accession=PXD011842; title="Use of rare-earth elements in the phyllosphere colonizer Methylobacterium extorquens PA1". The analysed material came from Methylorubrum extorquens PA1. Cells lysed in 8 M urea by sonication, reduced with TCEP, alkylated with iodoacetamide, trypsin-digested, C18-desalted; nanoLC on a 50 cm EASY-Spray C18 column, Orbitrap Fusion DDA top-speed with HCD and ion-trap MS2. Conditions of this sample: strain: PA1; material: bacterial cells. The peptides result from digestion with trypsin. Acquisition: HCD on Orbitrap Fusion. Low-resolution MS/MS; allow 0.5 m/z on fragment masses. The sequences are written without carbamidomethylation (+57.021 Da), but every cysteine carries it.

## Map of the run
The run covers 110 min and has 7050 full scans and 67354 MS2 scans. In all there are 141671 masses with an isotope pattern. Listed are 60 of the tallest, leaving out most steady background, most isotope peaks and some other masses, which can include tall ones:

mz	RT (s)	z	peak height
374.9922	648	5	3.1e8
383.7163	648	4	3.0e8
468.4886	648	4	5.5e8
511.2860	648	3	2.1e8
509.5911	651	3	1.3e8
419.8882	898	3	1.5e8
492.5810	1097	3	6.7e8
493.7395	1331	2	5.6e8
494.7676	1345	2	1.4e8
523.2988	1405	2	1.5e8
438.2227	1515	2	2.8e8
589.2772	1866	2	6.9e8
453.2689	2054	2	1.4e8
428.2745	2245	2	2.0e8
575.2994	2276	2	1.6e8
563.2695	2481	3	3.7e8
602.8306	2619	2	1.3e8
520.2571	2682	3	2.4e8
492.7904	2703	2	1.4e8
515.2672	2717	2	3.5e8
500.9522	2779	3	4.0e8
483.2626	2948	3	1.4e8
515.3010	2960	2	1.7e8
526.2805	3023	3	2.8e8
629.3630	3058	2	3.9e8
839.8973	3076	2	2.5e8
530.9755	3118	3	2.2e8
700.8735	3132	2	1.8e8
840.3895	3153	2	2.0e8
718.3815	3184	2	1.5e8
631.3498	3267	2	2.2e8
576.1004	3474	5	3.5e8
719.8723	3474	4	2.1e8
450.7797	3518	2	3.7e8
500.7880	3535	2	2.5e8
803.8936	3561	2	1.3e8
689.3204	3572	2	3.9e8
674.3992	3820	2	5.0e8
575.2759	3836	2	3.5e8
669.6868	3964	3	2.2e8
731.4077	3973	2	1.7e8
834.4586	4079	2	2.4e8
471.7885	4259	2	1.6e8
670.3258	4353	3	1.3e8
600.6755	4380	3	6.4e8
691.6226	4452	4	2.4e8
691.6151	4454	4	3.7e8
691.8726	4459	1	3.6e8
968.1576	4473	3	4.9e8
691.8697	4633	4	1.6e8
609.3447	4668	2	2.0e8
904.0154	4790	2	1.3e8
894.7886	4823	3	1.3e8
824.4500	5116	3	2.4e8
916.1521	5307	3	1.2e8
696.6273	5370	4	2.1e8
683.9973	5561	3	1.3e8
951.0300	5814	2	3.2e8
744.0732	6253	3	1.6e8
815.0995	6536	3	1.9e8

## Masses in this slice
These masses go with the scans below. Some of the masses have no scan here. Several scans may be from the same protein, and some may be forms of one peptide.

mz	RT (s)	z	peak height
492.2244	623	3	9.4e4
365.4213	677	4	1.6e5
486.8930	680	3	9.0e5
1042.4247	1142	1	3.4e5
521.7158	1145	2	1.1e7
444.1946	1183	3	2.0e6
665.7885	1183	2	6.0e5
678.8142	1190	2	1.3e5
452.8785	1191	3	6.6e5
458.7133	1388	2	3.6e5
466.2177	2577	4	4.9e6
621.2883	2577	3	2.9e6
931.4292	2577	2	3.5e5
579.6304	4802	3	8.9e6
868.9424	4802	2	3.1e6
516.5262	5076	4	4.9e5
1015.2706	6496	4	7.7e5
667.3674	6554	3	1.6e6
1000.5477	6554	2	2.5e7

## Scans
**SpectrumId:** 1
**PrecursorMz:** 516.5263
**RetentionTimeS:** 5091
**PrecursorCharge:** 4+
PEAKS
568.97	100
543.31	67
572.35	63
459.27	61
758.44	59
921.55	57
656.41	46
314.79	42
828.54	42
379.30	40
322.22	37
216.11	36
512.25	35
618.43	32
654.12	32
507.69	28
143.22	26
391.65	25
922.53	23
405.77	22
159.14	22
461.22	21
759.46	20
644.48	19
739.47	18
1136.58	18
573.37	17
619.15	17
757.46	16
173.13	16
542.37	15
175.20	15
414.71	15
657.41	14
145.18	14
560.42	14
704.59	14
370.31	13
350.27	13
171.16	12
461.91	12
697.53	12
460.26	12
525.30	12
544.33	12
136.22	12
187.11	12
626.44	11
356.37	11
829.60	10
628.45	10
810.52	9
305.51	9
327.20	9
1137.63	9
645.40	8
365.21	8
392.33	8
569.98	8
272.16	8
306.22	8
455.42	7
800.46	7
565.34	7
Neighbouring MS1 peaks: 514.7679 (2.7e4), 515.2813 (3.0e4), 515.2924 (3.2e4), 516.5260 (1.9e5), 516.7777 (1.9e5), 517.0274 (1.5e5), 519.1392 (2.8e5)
First choice: GLRSELTAVSQYWLHFR (confident)
From: Bacterioferritin (bfr, A0A1S1P7U4, Methylorubrum extorquens)
Peak identities:
- 136.22: immonium Y
- 143.22: a2
- 159.14: immonium W
- 171.16: b2
- 175.20: y1
- 272.16: b5++
- 322.22: y2
- 327.20: b3
- 379.30: b7++
- 405.77: b8-H2O++
- 414.71: b8++
- 455.42: b9-H2O++
- 459.27: y3
- 460.26: y3 isotope
- 507.69: b10++ or y12+++
- 512.25: precursor-H2O++++
- 525.30: b5-H2O or y7++
- 543.31: b5
- 544.33: b5 isotope
- 568.97: y8++
- 572.35: y4
- 573.37: y4 isotope
- 618.43: y9++
- 628.45: a6
- 644.48: b12-H2O++
- 654.12: y10++
- 656.41: b6
- 657.41: b6 isotope
- 704.59: y11++
- 739.47: b7-H2O
- 757.46: b7
- 758.44: y5
- 759.46: y5 isotope
- 800.46: a8
- 810.52: b8-H2O
- 828.54: b8
- 829.60: b8 isotope
- 921.55: y6
- 922.53: y6 isotope
- 1136.58: y8
- 1137.63: y8 isotope

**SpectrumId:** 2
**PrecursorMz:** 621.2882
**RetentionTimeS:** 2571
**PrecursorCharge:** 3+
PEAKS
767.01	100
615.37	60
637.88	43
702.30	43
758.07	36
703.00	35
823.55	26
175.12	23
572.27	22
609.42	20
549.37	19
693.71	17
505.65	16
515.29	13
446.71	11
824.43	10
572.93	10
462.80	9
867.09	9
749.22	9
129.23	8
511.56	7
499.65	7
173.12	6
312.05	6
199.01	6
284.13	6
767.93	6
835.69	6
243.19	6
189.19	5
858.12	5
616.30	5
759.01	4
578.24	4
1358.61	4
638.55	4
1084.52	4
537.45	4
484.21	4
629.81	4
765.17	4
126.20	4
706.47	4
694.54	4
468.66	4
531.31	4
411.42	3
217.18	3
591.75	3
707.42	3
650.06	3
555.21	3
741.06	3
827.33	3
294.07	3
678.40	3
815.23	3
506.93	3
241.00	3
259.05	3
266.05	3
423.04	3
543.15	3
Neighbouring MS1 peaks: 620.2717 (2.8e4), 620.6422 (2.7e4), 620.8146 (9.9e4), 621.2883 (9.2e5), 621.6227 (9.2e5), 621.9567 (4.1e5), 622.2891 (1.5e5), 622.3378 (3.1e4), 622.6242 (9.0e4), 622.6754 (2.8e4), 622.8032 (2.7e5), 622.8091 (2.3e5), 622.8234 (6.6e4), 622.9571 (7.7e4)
First choice: ESIEEMNHADRFIDR (confident)
From: Bacterioferritin (bfr, A0A1S1P7U4, Methylorubrum extorquens)
Peak identities:
- 175.12: y1
- 189.19: a2
- 199.01: b2-H2O
- 217.18: b2
- 411.42: y6++
- 446.71: y7++
- 462.80: y11-H2O+++
- 515.29: y8++
- 549.37: y13+++
- 572.27: y9++
- 615.37: precursor-H2O+++
- 637.88: y10++
- 693.71: y11-H2O++ or y11-NH3++
- 702.30: y11++
- 706.47: y5
- 758.07: y12-H2O++
- 767.01: y12++
- 823.55: y13++
- 867.09: y14++

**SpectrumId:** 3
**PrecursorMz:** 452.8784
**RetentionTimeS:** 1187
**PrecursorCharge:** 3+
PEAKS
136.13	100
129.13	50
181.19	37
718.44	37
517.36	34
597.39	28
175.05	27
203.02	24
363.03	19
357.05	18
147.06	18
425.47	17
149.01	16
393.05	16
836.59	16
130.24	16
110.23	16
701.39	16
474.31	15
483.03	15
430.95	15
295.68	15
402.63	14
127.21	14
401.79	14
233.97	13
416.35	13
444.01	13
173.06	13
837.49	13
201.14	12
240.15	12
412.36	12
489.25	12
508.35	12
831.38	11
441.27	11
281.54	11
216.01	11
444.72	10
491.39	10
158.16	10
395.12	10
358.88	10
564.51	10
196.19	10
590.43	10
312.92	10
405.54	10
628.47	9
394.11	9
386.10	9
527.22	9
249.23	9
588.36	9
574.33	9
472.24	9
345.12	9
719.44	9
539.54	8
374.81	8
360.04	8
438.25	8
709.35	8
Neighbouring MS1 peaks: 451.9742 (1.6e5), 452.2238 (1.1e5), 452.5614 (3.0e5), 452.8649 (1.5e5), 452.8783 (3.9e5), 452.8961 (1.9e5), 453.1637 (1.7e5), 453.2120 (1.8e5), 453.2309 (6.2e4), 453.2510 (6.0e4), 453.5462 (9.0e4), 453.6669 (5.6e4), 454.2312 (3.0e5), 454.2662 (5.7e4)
First choice: YCDSINDRVSK (confident)
From: Bacterioferritin (bfr, A0A1S1P7U4, Methylorubrum extorquens)
Peak identities:
- 129.13: y1-H2O
- 136.13: immonium Y
- 147.06: y1
- 233.97: y2
- 416.35: y7++
- 489.25: y4
- 517.36: y9++
- 718.44: y6
- 719.44: y6 isotope
- 831.38: y7

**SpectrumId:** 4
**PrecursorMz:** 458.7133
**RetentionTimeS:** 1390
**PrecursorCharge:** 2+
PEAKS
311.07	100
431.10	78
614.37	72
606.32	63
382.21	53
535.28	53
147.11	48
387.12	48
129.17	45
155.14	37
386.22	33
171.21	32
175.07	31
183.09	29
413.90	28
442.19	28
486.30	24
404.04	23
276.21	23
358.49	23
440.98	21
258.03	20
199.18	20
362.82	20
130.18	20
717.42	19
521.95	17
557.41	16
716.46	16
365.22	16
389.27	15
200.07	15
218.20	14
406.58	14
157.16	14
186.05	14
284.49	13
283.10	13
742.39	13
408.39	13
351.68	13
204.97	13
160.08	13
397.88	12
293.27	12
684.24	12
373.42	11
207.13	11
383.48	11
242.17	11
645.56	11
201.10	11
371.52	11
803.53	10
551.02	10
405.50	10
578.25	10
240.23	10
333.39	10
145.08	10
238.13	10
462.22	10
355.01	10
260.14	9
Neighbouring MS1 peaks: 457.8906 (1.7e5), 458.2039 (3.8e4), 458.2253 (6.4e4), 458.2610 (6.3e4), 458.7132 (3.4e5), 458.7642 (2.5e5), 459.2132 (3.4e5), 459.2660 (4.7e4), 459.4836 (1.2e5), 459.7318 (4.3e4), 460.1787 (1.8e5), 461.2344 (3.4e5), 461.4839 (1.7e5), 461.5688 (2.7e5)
First choice: [Gln->pyro-Glu]-QAQAMQEK (confident)
From: Nucleoid-associated protein BK022_10135 (BK022_10135, A0A1S1P191, Methylorubrum extorquens)
Peak identities:
- 129.17: y1-H2O
- 147.11: y1
- 155.14: a2
- 183.09: b2
- 276.21: y2
- 283.10: a3
- 311.07: b3
- 382.21: b4
- 535.28: y4
- 606.32: y5

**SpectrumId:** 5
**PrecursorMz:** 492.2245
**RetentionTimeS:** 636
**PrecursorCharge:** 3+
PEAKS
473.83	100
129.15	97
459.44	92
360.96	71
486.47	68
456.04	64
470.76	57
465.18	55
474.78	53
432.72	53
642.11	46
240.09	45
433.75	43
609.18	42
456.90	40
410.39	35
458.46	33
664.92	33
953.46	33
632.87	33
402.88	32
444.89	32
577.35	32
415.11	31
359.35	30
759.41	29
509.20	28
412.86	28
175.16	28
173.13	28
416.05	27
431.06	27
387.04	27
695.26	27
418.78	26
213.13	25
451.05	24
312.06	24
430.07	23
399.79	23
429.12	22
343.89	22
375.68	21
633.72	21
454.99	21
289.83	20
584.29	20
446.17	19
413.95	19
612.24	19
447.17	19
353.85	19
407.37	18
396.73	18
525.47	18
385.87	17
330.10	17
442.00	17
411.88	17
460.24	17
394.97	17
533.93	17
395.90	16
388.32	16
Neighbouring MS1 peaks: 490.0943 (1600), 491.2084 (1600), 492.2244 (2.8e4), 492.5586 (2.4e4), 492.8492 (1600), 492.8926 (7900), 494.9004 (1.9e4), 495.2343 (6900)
First choice: KESIEEM[Oxidation]NHADR (confident)
From: Bacterioferritin (bfr, A0A1S1P7U4, Methylorubrum extorquens)
Peak identities:
- 173.13: b3++
- 175.16: y1
- 360.96: y3
- 444.89: y7++
- 458.46: b4
- 486.47: precursor-H2O+++
- 509.20: y8++
- 584.29: b10-H2O++
- 609.18: y10++
- 612.24: y5
- 759.41: y6

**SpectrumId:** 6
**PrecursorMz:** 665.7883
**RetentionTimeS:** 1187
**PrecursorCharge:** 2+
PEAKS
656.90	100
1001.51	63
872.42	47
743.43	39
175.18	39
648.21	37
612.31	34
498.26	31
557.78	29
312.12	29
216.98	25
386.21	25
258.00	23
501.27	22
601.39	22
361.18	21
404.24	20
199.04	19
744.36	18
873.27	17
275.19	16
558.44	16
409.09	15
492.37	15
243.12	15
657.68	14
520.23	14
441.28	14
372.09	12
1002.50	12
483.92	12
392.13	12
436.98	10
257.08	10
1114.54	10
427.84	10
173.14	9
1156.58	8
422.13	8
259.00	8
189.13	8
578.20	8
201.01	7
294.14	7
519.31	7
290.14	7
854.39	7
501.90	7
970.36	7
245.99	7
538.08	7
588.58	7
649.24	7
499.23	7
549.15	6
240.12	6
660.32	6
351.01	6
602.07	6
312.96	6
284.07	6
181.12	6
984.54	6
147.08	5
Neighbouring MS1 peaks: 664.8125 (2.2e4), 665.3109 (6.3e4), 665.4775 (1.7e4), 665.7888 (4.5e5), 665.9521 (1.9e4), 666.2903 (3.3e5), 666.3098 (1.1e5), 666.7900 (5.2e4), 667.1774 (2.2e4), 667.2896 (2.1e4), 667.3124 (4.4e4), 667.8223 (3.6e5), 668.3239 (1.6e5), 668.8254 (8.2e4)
Against scan 2, the neutral mass is about 531.28 Da lighter. Shared peaks include scan 2's b2 and y1. Shifted by that mass, divided by the ion's charge: that scan's y11++ to 436.98 (y7++ here), y12++ to 501.27 (y8++ here), y13++ to 557.78 (y9++ here), y14++ to 601.39 (y10++ here).
First choice: ESIEEMNHADR (confident)
From: Bacterioferritin (bfr, A0A1S1P7U4, Methylorubrum extorquens)
Peak identities:
- 175.18: y1
- 189.13: a2
- 199.04: b2-H2O
- 216.98: b2
- 290.14: y2
- 312.12: b3-H2O
- 361.18: y3
- 427.84: y7-H2O++
- 436.98: y7++
- 441.28: b4-H2O
- 492.37: y8-H2O++
- 498.26: y4
- 499.23: y4 isotope
- 501.27: y8++
- 557.78: y9++
- 601.39: y10++
- 612.31: y5
- 656.90: precursor-H2O++
- 743.43: y6
- 744.36: y6 isotope
- 854.39: y7-H2O
- 872.42: y7
- 873.27: y7 isotope
- 970.36: b8
- 984.54: y8-NH3
- 1001.51: y8
- 1002.50: y8 isotope
- 1114.54: y9
- 1156.58: b10

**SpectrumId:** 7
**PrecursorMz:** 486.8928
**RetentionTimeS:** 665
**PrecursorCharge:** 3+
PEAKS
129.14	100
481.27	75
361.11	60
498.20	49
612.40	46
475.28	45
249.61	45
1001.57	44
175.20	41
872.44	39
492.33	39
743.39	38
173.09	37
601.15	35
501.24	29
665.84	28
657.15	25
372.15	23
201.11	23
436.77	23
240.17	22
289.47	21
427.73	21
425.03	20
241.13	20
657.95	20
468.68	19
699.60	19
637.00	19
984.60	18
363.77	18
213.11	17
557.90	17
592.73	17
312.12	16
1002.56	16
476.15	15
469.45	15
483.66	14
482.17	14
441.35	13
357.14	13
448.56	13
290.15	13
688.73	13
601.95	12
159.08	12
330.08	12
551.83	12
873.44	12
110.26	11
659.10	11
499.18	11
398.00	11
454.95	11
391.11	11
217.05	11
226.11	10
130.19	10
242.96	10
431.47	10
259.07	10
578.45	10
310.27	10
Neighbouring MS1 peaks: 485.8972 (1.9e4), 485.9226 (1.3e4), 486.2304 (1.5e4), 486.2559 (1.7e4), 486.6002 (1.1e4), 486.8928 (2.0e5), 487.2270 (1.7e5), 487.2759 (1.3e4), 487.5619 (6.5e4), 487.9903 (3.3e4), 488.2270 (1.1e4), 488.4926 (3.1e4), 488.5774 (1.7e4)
Against scan 5, the neutral mass is about 16.00 Da lighter. Shared peaks include that scan's b3++, y1, y3 and y5. Moved by the same mass, divided by the ion's charge: that scan's y6 to 743.39, y7++ to 436.77, y8++ to 501.24, y10++ to 601.15.
First choice: KESIEEMNHADR (confident)
From: Bacterioferritin (bfr, A0A1S1P7U4, Methylorubrum extorquens)
Peak identities:
- 110.26: immonium H
- 173.09: b3++
- 175.20: y1
- 240.17: b2-H2O
- 249.61: y4++
- 290.15: y2
- 361.11: y3
- 372.15: y6++
- 436.77: y7++
- 441.35: b4-NH3
- 498.20: y4
- 499.18: y4 isotope
- 501.24: y8++
- 557.90: y9++
- 601.15: y10++
- 612.40: y5
- 665.84: y11++
- 743.39: y6
- 872.44: y7
- 873.44: y7 isotope
- 1001.57: y8
- 1002.56: y8 isotope

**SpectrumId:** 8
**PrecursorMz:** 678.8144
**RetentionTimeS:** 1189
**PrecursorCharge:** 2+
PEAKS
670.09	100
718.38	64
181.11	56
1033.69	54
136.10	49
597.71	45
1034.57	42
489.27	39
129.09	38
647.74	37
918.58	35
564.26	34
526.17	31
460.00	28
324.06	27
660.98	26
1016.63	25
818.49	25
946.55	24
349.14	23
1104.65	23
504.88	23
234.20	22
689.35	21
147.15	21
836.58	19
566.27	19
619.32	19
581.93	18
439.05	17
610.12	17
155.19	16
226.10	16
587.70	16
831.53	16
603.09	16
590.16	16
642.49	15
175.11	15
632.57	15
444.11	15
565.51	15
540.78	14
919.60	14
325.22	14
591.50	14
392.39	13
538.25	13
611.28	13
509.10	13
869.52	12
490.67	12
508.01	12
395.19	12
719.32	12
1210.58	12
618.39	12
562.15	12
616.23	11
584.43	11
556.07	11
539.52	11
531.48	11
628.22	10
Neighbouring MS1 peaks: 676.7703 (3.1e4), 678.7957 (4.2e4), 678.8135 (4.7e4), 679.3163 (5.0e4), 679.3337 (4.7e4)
The same neutral mass as scan 3, in a different charge state and at about the same time. Shared peaks include that scan's y1, y2, y4, y6 and y7.
First choice: YCDSINDRVSK (confident)
From: Bacterioferritin (bfr, A0A1S1P7U4, Methylorubrum extorquens)
Peak identities:
- 129.09: y1-H2O
- 147.15: y1
- 234.20: y2
- 324.06: b2
- 439.05: b3
- 460.00: y8++
- 489.27: y4
- 526.17: b4
- 597.71: y10++
- 670.09: precursor-H2O++
- 718.38: y6
- 719.32: y6 isotope
- 831.53: y7
- 918.58: y8
- 919.60: y8 isotope
- 1033.69: y9
- 1034.57: y9 isotope
- 1210.58: b10

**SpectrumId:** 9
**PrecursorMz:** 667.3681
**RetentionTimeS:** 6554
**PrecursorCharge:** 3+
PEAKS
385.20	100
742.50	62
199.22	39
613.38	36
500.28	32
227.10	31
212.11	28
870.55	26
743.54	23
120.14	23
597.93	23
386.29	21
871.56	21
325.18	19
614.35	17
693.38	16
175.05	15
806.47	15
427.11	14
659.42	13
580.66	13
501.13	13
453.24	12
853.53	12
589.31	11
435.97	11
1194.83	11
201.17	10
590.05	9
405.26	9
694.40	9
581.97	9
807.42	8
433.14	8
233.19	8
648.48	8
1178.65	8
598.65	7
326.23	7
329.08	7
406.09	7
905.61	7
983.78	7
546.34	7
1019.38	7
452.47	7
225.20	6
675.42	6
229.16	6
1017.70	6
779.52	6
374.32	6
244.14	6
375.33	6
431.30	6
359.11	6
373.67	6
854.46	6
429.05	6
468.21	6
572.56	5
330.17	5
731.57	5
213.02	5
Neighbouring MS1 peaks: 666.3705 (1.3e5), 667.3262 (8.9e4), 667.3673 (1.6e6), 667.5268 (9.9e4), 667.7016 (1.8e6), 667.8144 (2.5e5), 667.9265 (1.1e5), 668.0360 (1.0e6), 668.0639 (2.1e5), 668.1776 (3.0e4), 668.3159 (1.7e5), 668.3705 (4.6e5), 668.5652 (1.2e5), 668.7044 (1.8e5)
First choice: ILFLDGFPNLQELDPLR (confident)
From: Bacterioferritin (bfr, A0A1S1P7U4, Methylorubrum extorquens)
Peak identities:
- 120.14: immonium F
- 175.05: y1
- 199.22: a2
- 227.10: b2
- 374.32: b3
- 385.20: y3
- 386.29: y3 isotope
- 435.97: y7++
- 452.47: b8++
- 500.28: y4
- 501.13: y4 isotope
- 597.93: y10++
- 613.38: y5
- 614.35: y5 isotope
- 659.42: b6
- 742.50: y6
- 743.54: y6 isotope
- 806.47: b7
- 807.42: b7 isotope
- 853.53: y7-NH3
- 854.46: y7-NH3 isotope
- 870.55: y7
- 1017.70: b9
- 1194.83: y10

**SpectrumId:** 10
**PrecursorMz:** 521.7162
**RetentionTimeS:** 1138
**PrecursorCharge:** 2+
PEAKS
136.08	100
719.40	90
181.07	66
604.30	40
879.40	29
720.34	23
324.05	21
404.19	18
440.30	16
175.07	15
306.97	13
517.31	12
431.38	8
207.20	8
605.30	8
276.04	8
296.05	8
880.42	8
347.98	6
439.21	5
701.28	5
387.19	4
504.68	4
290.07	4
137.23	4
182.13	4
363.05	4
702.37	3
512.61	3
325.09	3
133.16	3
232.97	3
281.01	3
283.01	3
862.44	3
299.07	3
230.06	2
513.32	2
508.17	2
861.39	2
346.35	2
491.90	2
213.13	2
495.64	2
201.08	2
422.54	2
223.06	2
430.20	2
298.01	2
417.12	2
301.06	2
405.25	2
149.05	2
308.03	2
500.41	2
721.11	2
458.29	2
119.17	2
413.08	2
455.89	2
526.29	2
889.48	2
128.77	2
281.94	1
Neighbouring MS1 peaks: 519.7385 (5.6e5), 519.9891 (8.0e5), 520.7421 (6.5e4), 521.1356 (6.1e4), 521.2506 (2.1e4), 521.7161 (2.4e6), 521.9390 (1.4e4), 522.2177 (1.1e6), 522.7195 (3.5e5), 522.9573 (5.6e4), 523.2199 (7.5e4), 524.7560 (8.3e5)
Against scan 3, this peptide measures about 314.20 Da lighter. Moved by the same mass: that scan's y4 to 175.07 (y1 here), y6 to 404.19 (y3 here), y7 to 517.31 (y4 here).
First choice: YCDSINDR (confident)
From: Bacterioferritin (bfr, A0A1S1P7U4, Methylorubrum extorquens)
Peak identities:
- 175.07: y1
- 290.07: y2
- 296.05: a2
- 324.05: b2
- 387.19: y3-NH3
- 404.19: y3
- 405.25: y3 isotope
- 431.38: y7-H2O++
- 439.21: b3
- 440.30: y7++
- 508.17: b4-H2O
- 517.31: y4
- 604.30: y5
- 605.30: y5 isotope
- 701.28: y6-H2O
- 719.40: y6
- 720.34: y6 isotope
- 861.39: y7-H2O
- 879.40: y7
- 880.42: y7 isotope

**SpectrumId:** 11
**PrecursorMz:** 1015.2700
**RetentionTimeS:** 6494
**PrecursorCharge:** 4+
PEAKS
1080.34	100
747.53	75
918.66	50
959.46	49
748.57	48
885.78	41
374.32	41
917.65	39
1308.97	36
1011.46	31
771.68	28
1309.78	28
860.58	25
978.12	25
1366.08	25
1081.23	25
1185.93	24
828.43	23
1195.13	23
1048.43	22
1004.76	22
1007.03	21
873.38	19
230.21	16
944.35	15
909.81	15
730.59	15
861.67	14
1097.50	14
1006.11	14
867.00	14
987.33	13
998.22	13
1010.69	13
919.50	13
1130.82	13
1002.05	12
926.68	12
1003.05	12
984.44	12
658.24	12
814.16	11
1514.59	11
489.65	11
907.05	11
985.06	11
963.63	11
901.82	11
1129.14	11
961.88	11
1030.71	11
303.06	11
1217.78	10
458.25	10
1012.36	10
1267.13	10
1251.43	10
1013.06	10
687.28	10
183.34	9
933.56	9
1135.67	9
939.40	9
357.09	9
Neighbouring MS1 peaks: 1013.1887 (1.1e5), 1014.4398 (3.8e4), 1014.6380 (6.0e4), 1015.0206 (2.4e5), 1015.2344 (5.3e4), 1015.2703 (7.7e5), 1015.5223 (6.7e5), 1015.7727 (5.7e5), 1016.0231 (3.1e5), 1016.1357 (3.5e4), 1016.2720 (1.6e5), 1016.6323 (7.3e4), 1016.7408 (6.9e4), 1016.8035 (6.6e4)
First choice: RLFEDLAEDEEGHIDFLETQLDLIGQIGLPLYAQR isolated at M+1 (leaning); RLFEDLAEDEEGHIDFLETQ[Deamidated]LDLIGQIGLPLYAQR (doubtful)
Either deamidation, or the instrument picked a heavier isotope.
From: Bacterioferritin (bfr, A0A1S1P7U4, Methylorubrum extorquens)
Peak identities for the first candidate:
- 303.06: y2
- 374.32: y3
- 747.53: y6
- 748.57: y6 isotope
- 771.68: b13++
- 860.58: y7
- 861.67: y7 isotope
- 885.78: b15++
- 917.65: y8
- 1010.69: precursor-H2O++++
- 1030.71: y9
- 1080.34: b18++
- 1130.82: b19++
- 1251.43: b21++
- 1308.97: b22++
- 1514.59: b26++

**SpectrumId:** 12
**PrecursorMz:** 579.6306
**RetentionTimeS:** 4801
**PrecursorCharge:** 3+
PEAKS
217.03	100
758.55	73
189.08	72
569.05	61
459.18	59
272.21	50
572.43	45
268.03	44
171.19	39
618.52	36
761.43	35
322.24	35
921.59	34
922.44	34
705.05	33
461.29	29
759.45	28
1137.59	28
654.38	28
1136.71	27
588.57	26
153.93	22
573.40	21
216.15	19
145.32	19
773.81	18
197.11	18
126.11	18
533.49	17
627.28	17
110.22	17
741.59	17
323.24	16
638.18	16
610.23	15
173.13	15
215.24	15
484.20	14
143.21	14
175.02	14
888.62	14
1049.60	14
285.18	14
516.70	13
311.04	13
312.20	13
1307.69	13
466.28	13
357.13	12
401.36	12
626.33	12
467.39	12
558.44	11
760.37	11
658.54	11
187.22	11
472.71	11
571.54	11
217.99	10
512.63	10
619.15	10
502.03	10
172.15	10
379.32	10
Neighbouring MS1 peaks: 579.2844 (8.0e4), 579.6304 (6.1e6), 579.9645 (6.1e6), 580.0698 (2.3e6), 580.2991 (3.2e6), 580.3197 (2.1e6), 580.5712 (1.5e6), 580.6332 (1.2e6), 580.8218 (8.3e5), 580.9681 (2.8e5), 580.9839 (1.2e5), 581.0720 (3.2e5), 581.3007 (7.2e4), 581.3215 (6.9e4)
Compared with scan 1, this peptide measures about 326.21 Da lighter. The peaks in common include that scan's y2, y3, y4, y5, y6, y8, y8++ and y9++. Shifted by that mass: scan 1's b5 to 217.03 (b2 here).
First choice: SELTAVSQYWLHFR (confident)
From: Bacterioferritin (bfr, A0A1S1P7U4, Methylorubrum extorquens)
Peak identities:
- 110.22: immonium H
- 175.02: y1
- 189.08: a2
- 217.03: b2
- 322.24: y2
- 459.18: y3
- 461.29: y6++
- 569.05: y8++
- 572.43: y4
- 573.40: y4 isotope
- 618.52: y9++
- 758.55: y5
- 759.45: y5 isotope
- 921.59: y6
- 1049.60: y7
- 1136.71: y8

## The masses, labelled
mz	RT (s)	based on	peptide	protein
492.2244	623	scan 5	KESIEEM[Oxidation]NHADR	bfr
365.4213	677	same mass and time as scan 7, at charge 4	KESIEEMNHADR	bfr
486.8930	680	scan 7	KESIEEMNHADR	bfr
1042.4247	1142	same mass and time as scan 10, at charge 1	YCDSINDR	bfr
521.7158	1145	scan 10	YCDSINDR	bfr
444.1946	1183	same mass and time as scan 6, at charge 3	ESIEEMNHADR	bfr
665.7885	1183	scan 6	ESIEEMNHADR	bfr
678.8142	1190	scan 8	YCDSINDRVSK	bfr
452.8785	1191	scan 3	YCDSINDRVSK	bfr
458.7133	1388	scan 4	[Gln->pyro-Glu]-QAQAMQEK	Nucleoid-associated protein BK022_10135 (A0A1S1P191)
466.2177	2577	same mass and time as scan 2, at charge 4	ESIEEMNHADRFIDR	bfr
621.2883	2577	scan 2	ESIEEMNHADRFIDR	bfr
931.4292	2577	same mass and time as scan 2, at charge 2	ESIEEMNHADRFIDR	bfr
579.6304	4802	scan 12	SELTAVSQYWLHFR	bfr
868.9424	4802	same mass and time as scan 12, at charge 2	SELTAVSQYWLHFR	bfr
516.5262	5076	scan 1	GLRSELTAVSQYWLHFR	bfr
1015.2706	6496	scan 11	RLFEDLAEDEEGHIDFLETQLDLIGQIGLPLYAQR isolated at M+1 (uncertain)	bfr
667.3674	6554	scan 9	ILFLDGFPNLQELDPLR	bfr
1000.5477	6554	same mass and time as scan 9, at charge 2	ILFLDGFPNLQELDPLR	bfr

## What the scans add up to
- Scans 1, 2, 3, 5, 6, 7, 8, 9, 10, 11 and 12: 9 peptides of Bacterioferritin (bfr, A0A1S1P7U4, Methylorubrum extorquens). These scans cover residues 14-30, 46-78 and 107-152 of its 165 residues.